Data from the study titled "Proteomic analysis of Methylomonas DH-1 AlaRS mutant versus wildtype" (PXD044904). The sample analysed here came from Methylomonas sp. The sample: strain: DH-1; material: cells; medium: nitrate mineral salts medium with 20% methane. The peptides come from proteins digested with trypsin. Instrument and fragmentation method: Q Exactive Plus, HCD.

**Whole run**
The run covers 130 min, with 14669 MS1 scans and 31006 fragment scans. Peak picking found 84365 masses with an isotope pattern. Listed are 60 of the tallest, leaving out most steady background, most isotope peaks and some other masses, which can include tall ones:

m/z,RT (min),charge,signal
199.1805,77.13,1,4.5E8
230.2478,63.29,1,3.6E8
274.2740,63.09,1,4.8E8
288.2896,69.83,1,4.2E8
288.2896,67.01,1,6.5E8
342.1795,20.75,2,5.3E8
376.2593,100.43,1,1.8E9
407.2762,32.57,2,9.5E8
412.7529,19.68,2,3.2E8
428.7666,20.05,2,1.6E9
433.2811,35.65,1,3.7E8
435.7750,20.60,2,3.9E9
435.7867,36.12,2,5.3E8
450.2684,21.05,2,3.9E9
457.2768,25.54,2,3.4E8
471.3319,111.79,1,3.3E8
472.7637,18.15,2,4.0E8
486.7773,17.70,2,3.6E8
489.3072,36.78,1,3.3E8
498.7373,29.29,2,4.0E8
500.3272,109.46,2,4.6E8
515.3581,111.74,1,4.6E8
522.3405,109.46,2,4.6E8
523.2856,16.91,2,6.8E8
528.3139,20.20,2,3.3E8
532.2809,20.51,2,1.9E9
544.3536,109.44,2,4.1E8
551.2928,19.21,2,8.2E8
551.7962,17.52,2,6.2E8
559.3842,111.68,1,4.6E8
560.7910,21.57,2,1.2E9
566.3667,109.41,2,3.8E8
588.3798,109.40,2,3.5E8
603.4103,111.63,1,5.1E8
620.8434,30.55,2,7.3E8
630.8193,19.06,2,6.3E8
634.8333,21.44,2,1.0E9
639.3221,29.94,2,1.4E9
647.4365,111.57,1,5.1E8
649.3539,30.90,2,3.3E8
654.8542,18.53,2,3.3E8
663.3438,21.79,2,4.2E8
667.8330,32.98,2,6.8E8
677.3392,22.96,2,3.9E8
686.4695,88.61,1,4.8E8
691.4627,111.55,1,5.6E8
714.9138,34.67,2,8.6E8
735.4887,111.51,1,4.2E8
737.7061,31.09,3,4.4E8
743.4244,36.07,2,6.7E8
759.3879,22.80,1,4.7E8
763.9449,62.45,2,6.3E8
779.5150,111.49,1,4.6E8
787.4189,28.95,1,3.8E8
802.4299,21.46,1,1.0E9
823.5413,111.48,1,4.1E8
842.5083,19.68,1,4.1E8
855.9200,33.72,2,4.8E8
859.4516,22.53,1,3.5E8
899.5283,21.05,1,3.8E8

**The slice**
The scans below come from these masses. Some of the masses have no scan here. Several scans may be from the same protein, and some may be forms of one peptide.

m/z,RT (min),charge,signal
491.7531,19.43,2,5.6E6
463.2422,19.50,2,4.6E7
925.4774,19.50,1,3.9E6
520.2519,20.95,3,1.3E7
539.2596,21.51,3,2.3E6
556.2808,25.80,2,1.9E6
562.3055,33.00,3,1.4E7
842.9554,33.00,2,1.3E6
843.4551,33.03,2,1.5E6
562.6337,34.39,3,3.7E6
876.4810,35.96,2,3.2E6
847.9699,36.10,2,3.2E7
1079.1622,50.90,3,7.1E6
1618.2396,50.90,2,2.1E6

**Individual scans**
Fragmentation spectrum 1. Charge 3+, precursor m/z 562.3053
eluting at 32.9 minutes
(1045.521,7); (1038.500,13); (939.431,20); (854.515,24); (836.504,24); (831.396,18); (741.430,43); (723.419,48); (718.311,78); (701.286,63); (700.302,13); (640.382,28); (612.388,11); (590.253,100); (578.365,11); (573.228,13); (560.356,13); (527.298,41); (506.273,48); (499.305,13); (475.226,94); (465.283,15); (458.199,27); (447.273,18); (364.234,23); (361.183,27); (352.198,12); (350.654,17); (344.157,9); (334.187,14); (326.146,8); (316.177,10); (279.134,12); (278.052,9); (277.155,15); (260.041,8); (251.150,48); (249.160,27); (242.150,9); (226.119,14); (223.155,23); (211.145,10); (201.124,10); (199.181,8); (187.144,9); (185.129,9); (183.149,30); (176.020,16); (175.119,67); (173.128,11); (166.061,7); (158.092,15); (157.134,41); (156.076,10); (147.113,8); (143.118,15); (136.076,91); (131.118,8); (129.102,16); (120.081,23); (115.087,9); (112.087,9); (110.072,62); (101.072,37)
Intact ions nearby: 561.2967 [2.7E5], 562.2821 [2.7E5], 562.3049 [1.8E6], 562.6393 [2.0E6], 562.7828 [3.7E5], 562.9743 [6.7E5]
Annotation:
ion	m/z
y5	590.253
y4	475.226
Imm-Y	136.076
y6	718.311
y1	175.119
y6-17	701.286
Imm-H	110.072
b6-18	723.419
internal IH	251.150
b6	741.430
b4	527.298
Imm-Q	101.072
b5	640.382
y3	361.183
a2	249.160
y4-17	458.199
b7	854.515
b7-18	836.504
internal LIH	364.234
internal IH-28	223.155
y7	831.396
y6-18(2+)	350.654
y1-17	158.092
b2	277.155
internal IHIT	465.283
internal HIT-18	334.187
y5-17	573.228
a4	499.305
y6-18	700.302
internal HIT	352.198
a5	612.388
y3-17	344.157
Imm-R-17	112.087
internal LQ	242.150
y9	1045.521
Best candidate: YLIHITLLQDNGER
Confidence: 0.99

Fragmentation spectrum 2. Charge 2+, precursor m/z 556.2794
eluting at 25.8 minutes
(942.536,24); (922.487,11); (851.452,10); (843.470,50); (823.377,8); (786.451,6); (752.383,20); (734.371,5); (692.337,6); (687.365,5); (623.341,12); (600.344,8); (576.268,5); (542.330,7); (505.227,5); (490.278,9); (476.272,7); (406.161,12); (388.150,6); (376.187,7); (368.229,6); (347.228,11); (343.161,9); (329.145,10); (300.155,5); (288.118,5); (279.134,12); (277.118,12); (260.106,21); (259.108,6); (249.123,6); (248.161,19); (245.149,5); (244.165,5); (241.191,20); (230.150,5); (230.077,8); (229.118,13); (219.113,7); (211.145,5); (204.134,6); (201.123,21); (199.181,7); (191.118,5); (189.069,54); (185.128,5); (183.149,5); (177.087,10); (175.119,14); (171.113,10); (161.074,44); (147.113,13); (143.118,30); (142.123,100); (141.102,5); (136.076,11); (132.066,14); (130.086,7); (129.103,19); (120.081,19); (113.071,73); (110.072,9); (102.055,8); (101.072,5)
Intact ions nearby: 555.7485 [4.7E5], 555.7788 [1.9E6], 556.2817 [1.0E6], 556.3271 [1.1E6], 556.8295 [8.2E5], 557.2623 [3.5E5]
Annotation:
ion	m/z
b2	189.069
a2	161.074
b3	260.106
y6	752.383
y1-18	129.103
Imm-F	120.081
y2	248.161
y1	147.113
y5	623.341
internal EFE	406.161
y3	347.228
y8	922.487
y7	851.452
Imm-E	102.055
y1-17	130.086
internal VEF	376.187
y4	476.272
internal EFE-18	388.150
internal AVE	300.155
internal VEFE	505.227
y2-18	230.150
y6-18	734.371
Best candidate: GMAVEFEVTK with an M+1 precursor
Confidence: 0.99

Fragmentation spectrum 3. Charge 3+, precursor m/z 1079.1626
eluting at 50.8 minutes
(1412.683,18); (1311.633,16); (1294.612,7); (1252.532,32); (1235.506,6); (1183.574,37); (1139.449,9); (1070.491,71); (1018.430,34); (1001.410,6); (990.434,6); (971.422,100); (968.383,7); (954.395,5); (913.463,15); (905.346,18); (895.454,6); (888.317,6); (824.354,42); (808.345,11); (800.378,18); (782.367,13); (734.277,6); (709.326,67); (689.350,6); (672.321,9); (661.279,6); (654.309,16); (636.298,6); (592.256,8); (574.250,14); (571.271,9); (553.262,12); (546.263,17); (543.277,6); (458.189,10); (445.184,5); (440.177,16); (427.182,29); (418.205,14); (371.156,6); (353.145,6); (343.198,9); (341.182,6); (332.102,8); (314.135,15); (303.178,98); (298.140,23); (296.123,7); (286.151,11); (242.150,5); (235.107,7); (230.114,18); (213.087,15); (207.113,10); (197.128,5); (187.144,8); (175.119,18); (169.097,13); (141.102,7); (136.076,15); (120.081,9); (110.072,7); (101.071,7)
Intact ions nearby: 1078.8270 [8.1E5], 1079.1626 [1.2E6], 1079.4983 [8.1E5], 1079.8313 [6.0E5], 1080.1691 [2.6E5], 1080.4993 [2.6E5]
Annotation:
ion	m/z
y7	971.422
y2	303.178
y8	1070.491
y5	709.326
y6	824.354
y9	1183.574
b11	1252.532
internal PAEE	427.182
internal PAE	298.140
internal TQ	230.114
y1	175.119
y11	1412.683
y4	546.263
y10	1311.633
Imm-Y	136.076
internal PD	213.087
internal PDT	314.135
y3	418.205
internal PAEEF	574.250
internal PA	169.097
b7	808.345
y2-17	286.151
internal PDTGS	458.189
a2	207.113
Imm-F	120.081
b10	1139.449
internal LTQ	343.198
internal PDTGSL	571.271
internal C[Carbamidomethyl]GN	332.102
y10-17	1294.612
internal PA-28	141.102
Imm-Q	101.071
b8	968.383
b2	235.107
internal PDT-18	296.123
b6	661.279
internal PAEEFC[Carbamidomethyl]	734.277
b11-17	1235.506
internal PDTG	371.156
y7-17	954.395
internal C[Carbamidomethyl]GNI	445.184
internal QL	242.150
Best candidate: AYPAEEFC[Carbamidomethyl]GNIPDTGSLTQLVFDYQDQR with an M+1 precursor
Confidence: 0.99

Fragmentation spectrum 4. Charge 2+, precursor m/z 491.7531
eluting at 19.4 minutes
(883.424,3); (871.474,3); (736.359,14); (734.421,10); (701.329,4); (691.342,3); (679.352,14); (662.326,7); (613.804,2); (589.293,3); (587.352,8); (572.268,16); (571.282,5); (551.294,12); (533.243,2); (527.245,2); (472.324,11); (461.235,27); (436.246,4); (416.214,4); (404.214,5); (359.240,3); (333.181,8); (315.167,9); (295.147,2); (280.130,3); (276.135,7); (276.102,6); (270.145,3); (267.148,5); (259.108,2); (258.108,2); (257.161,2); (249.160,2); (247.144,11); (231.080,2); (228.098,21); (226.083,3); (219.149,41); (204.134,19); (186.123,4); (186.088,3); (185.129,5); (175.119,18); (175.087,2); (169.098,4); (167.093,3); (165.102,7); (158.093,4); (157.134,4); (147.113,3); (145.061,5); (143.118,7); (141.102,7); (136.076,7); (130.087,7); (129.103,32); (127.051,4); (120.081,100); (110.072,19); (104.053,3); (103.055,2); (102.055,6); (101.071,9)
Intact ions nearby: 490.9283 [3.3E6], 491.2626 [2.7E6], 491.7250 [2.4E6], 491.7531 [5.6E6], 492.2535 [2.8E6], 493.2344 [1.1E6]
Annotation:
ion	m/z
Imm-F	120.081
a2	219.149
y1-18	129.103
y4	461.235
y5-17	572.268
y6	736.359
b2	247.144
Imm-Q	101.071
y2-18	315.167
y2	333.181
internal FQ	276.135
y1-17	130.087
y5-18	571.282
y3	404.214
internal QG-28	158.093
y1	147.113
y5	589.293
internal QG	186.088
y7	883.424
internal AE[Carbamidomethyl]	258.108
y5(2+)	295.147
Best candidate: VFFQGAE[Carbamidomethyl]K
Confidence: 0.75

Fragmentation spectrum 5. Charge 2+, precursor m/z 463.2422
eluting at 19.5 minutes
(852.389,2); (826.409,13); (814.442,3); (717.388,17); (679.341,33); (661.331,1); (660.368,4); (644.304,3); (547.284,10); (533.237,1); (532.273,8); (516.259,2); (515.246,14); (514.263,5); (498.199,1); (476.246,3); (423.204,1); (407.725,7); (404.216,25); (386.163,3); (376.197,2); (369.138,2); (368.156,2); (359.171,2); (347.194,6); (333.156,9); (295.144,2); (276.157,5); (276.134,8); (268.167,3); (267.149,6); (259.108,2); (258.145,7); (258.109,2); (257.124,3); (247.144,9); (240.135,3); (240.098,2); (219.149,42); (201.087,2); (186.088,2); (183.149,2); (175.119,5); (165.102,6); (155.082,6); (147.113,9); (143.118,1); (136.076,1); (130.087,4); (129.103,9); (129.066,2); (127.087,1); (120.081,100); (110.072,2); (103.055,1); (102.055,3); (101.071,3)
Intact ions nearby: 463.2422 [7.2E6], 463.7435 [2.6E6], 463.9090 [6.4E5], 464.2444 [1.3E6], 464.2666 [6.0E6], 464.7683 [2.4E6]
Annotation:
ion	m/z
Imm-F	120.081
a2	219.149
y6	679.341
y4	404.216
y5-17	515.246
y7	826.409
y1	147.113
b2	247.144
internal FQG	333.156
y1-18	129.103
internal FQ	276.134
y5	532.273
y2-18	258.145
y3	347.194
internal FF-28	267.149
y2	276.157
y5-18	514.263
y1-17	130.087
Imm-Q	101.071
Imm-E	102.055
internal QGA	257.124
internal GA	129.066
internal AE	201.087
internal QG	186.088
internal FF	295.144
internal GAE	258.109
internal GAE-18	240.098
y6-18	661.331
internal FFQ	423.204
Best candidate: VFFQGAEK
Confidence: 0.99

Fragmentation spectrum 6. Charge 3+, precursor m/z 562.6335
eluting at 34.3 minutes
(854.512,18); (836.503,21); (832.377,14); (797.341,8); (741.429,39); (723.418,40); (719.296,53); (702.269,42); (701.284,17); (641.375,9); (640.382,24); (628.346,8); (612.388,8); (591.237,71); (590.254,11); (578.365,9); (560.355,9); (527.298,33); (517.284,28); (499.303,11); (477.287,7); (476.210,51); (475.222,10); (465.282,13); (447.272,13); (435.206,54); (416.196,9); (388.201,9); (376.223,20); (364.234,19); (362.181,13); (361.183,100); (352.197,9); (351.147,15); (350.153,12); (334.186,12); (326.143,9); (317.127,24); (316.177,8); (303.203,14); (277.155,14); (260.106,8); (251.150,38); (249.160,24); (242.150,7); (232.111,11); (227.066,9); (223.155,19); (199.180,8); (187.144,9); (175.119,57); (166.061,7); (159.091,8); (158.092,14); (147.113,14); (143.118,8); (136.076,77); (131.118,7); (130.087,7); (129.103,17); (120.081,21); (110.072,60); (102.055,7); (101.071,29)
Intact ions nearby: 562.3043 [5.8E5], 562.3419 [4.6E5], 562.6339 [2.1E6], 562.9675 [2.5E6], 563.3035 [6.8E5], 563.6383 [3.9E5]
Relative to scan 1, the neutral mass is about 0.98 Da heavier. The peaks in common include that scan's b2, b4, b5, b6, b7, y1 and y3. Moved by the same mass: that scan's y4 to 476.210, y5 to 591.237, y6 to 719.296, y7 to 832.377.
Annotation:
ion	m/z
y3	361.183
Imm-Y	136.076
y5	591.237
Imm-H	110.072
y1	175.119
y6	719.296
y4	476.210
y6-17	702.269
b6-18	723.418
b6	741.429
internal IH	251.150
b4	527.298
Imm-Q	101.071
b5	640.382
a2	249.160
b7-18	836.503
internal IH-28	223.155
internal LIH	364.234
b7	854.512
y6-18	701.284
y6-18(2+)	351.147
y7	832.377
y1-17	158.092
b2	277.155
internal IHIT	465.282
internal HIT-18	334.186
a4	499.303
internal HIT	352.197
a5	612.388
Imm-E	102.055
internal LQ	242.150
Best candidate: YLIHITLLQDN[Deamidated]GER
Confidence: 0.99

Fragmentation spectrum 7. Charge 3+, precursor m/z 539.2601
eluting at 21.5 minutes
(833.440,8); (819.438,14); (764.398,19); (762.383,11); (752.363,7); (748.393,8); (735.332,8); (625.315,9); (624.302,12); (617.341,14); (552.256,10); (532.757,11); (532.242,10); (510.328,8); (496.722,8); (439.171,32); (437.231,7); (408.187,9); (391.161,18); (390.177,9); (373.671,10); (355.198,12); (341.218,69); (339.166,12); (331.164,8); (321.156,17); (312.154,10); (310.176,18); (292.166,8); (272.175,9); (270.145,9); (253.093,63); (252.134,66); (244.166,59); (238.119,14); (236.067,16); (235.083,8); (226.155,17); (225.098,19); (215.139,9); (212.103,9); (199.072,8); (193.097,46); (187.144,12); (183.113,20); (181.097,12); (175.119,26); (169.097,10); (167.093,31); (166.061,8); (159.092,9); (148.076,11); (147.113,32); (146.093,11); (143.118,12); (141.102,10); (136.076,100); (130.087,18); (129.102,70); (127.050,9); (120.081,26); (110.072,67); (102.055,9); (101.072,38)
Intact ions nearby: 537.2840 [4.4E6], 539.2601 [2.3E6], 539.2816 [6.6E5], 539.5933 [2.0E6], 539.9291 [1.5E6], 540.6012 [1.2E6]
Annotation:
ion	m/z
Imm-Y	136.076
y1-18	129.102
Imm-H	110.072
b2	253.093
y2	244.166
Imm-Q	101.072
y1	147.113
b3	439.171
a2	225.098
y1-17	130.087
y2-18	226.155
y3-17	355.198
y8(2+)	532.757
b4	552.256
b8-18(2+)	532.242
b5(2+)	373.671
Imm-W	159.092
b2(2+)	127.050
b2-18	235.083
b7-18(2+)	496.722
b11(2+)	735.332
internal HWI	437.231
Best candidate: DHWIH[Carbamidomethyl]YTAYQPK
Confidence: 0.75

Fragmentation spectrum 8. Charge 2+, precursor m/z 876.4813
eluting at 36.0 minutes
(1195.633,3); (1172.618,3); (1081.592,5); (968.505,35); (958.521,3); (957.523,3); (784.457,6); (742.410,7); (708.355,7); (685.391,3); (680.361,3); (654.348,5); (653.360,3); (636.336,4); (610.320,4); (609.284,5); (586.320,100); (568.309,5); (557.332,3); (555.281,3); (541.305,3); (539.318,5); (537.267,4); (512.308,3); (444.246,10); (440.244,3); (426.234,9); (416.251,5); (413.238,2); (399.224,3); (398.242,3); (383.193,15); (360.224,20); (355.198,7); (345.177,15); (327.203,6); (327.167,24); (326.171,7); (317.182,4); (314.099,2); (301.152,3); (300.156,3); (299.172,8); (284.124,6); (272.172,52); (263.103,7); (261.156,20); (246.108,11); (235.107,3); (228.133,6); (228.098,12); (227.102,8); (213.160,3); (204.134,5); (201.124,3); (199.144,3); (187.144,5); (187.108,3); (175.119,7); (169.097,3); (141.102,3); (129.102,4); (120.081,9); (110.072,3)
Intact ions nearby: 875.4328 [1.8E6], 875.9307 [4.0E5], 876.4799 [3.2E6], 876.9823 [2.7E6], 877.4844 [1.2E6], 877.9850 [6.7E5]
Annotation: none
Best candidate: unknown

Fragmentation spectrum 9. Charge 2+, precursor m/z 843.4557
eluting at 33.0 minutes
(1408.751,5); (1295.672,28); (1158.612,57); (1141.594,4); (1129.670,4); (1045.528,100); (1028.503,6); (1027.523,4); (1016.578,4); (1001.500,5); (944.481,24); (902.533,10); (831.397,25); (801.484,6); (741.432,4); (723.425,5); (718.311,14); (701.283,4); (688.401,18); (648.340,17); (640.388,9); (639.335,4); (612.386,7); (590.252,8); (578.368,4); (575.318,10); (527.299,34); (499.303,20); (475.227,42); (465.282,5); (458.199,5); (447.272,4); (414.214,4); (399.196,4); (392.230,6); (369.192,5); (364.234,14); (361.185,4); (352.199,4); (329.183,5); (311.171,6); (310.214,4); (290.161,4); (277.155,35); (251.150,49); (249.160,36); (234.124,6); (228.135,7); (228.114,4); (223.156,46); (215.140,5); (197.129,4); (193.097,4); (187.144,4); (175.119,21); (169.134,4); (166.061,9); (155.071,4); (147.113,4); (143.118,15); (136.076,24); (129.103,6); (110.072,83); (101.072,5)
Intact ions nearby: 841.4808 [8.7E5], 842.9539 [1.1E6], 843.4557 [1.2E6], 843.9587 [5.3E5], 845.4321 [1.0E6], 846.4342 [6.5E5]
Annotation:
ion	m/z
y9	1045.528
Imm-H	110.072
y10	1158.612
internal IH	251.150
internal IH-28	223.156
y4	475.227
a2	249.160
b2	277.155
b4	527.299
y11	1295.672
y7	831.397
Imm-Y	136.076
y8	944.481
y1	175.119
a4	499.303
y11(2+)	648.340
y6	718.311
internal LIH	364.234
b5	640.388
y5	590.252
a5	612.386
y9-17	1028.503
y4-17	458.199
Imm-Q	101.072
y12	1408.751
internal IT	215.140
internal IHIT	465.282
b6-18	723.425
y9-18	1027.523
b6	741.432
internal IT-18	197.129
y10-17	1141.594
y11-18(2+)	639.335
y6-17	701.283
internal HIT	352.199
y3	361.185
internal IT-28	187.144
Best candidate: YLIHITLLQDNGER with an M+1 precursor
Confidence: 0.99

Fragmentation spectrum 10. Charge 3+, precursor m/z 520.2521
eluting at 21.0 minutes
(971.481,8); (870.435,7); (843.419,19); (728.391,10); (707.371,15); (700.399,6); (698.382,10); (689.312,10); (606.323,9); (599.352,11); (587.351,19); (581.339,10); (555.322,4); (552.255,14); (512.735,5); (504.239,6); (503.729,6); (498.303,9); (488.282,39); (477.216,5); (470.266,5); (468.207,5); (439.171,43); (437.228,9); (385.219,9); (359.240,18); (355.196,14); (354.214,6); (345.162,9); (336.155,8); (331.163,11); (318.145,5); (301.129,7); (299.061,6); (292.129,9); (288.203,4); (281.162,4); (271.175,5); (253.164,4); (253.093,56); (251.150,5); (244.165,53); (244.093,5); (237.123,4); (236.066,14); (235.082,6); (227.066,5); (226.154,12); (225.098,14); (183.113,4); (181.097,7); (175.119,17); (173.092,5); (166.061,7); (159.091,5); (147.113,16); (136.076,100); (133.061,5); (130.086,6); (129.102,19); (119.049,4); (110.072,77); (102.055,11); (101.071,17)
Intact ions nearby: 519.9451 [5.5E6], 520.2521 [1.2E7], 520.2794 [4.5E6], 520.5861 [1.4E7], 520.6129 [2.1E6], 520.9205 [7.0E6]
Annotation:
ion	m/z
Imm-Y	136.076
Imm-H	110.072
b2	253.093
y2	244.165
b3	439.171
y1-18	129.102
Imm-Q	101.071
y1	147.113
y6	707.371
a2	225.098
b4	552.255
y3-17	355.196
y2-18	226.154
b5	689.312
y5	606.323
b5(2+)	345.162
internal YQ	292.129
internal HWI	437.228
b5-18(2+)	336.155
y7	870.435
internal HY	301.129
y3-18	354.214
b8-18(2+)	503.729
y1-17	130.086
b2-18	235.082
Imm-W	159.091
b7-18(2+)	468.207
internal TA	173.092
b8(2+)	512.735
b7(2+)	477.216
internal IH	251.150
Best candidate: DHWIHYTAYQPK
Confidence: 0.98
Likely co-fragmented peptide: IRDLTEDQVEAIR [z=3] - y1 175.119, y2 288.203, y3 359.240, b3 385.219, y4 488.282, b4 498.303, y5 587.351, b5 599.352, b6 728.391, b7 843.419, b8 971.481

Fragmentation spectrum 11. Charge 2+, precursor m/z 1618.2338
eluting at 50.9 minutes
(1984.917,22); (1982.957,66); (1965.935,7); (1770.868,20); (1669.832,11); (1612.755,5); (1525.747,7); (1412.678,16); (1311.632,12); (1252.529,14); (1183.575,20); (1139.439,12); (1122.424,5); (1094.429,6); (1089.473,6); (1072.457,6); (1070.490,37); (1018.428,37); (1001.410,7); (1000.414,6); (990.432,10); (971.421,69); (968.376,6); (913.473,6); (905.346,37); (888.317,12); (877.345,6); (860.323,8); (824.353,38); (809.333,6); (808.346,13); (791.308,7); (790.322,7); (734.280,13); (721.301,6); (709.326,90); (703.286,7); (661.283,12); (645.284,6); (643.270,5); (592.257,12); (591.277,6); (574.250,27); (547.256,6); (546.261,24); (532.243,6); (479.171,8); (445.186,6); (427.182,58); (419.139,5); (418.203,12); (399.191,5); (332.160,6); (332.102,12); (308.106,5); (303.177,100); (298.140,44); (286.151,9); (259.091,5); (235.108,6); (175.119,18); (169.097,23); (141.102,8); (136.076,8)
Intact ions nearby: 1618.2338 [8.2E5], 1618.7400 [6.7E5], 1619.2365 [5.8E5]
Annotation:
ion	m/z
y2	303.177
y5	709.326
y7	971.421
y17	1982.957
internal PAEE	427.182
internal PAE	298.140
y6	824.353
y8	1070.490
internal PAEEF	574.250
y4	546.261
internal PA	169.097
y9	1183.575
y15	1770.868
y1	175.119
y11	1412.678
b11	1252.529
b7	808.346
internal PAEEFC[Carbamidomethyl]	734.280
internal C[Carbamidomethyl]GN	332.102
y10	1311.632
y3	418.203
b10	1139.439
b6	661.283
y14	1669.832
y2-17	286.151
Imm-Y	136.076
internal FC[Carbamidomethyl]GN	479.171
internal PA-28	141.102
y17-17	1965.935
b8	968.376
b2	235.108
internal C[Carbamidomethyl]GNI	445.186
b3	332.160
b5	532.243
b6-18	643.270
internal EE	259.091
internal FC[Carbamidomethyl]	308.106
b10-17	1122.424
Best candidate: AYPAEEFC[Carbamidomethyl]GNIPDTGSLTQLVFDYQDQR with an M+1 precursor
Confidence: 0.99

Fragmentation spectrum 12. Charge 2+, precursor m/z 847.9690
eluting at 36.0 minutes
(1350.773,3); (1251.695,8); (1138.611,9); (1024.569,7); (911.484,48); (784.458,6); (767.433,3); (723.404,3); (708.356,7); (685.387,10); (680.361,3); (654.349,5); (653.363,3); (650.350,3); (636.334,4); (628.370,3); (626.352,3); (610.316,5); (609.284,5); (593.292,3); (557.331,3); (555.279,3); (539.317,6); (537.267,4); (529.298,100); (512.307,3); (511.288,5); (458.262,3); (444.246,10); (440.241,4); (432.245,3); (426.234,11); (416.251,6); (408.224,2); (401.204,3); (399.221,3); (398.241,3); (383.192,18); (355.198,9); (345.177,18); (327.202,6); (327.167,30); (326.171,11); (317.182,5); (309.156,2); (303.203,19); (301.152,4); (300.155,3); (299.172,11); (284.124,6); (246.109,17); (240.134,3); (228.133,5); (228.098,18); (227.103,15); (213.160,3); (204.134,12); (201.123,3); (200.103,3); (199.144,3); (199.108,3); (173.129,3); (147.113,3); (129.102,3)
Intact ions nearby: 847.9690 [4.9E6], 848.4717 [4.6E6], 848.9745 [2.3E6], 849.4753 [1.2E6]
Annotation:
ion	m/z
y5	529.298
y9	911.484
b4-18	327.167
y3	303.203
b4	345.177
b3-18	228.098
internal PEGV	383.192
b3	246.109
internal PE	227.103
y2	204.134
b5-18	426.234
internal VPE	326.171
b5	444.246
y7	685.387
y11	1138.611
y12	1251.695
y10	1024.569
internal PEG	284.124
b6-18	539.317
internal VLN	327.202
b8	784.458
a5	416.251
a4	317.182
b7-17	654.349
internal LN	228.133
y5-18	511.288
internal PEGVPE	609.284
y1-18	129.102
internal VV	199.144
internal TV	201.123
b6	557.331
b8-17	767.433
internal PE-28	199.108
y13	1350.773
y4	432.245
y12(2+)	626.352
internal VL	213.160
y6	628.370
internal TV-28	173.129
b7-18	653.363
y1	147.113
Best candidate: SGTVVLNLPEGVPEVGK
Confidence: 0.99

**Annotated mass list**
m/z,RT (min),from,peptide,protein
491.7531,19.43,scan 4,VFFQGAE[Carbamidomethyl]K (uncertain),"Uncharacterized protein (A0A177NNT3), if the peptide is right"
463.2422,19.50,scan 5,VFFQGAEK,Uncharacterized protein (A0A177NNT3)
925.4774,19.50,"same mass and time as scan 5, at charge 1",VFFQGAEK,Uncharacterized protein (A0A177NNT3)
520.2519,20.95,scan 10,DHWIHYTAYQPK,Uncharacterized protein (A0A177NNT3)
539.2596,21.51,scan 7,DHWIH[Carbamidomethyl]YTAYQPK (uncertain),"Uncharacterized protein (A0A177NNT3), if the peptide is right"
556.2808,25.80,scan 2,GMAVEFEVTK with an M+1 precursor,Uncharacterized protein (A0A177NNT3)
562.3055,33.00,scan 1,YLIHITLLQDNGER,Uncharacterized protein (A0A177NNT3)
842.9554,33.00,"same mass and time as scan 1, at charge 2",YLIHITLLQDNGER,Uncharacterized protein (A0A177NNT3)
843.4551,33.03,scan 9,YLIHITLLQDNGER with an M+1 precursor,Uncharacterized protein (A0A177NNT3)
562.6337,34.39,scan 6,YLIHITLLQDN[Deamidated]GER,Uncharacterized protein (A0A177NNT3)
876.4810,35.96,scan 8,unknown,-
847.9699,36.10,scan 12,SGTVVLNLPEGVPEVGK,Uncharacterized protein (A0A177NNT3)
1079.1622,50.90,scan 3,AYPAEEFC[Carbamidomethyl]GNIPDTGSLTQLVFDYQDQR with an M+1 precursor,Uncharacterized protein (A0A177NNT3)
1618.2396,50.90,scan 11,AYPAEEFC[Carbamidomethyl]GNIPDTGSLTQLVFDYQDQR with an M+1 precursor,Uncharacterized protein (A0A177NNT3)

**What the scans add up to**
- Scans 1, 2, 3, 5, 6, 9, 10, 11 and 12: 6 peptides of Uncharacterized protein (A1507_06660, A0A177NNT3, Methylomonas koyamae). These scans cover residues 44-83, 86-95, 102-109 and 112-142 of its 197 residues. Scans 4 and 7 may belong here too.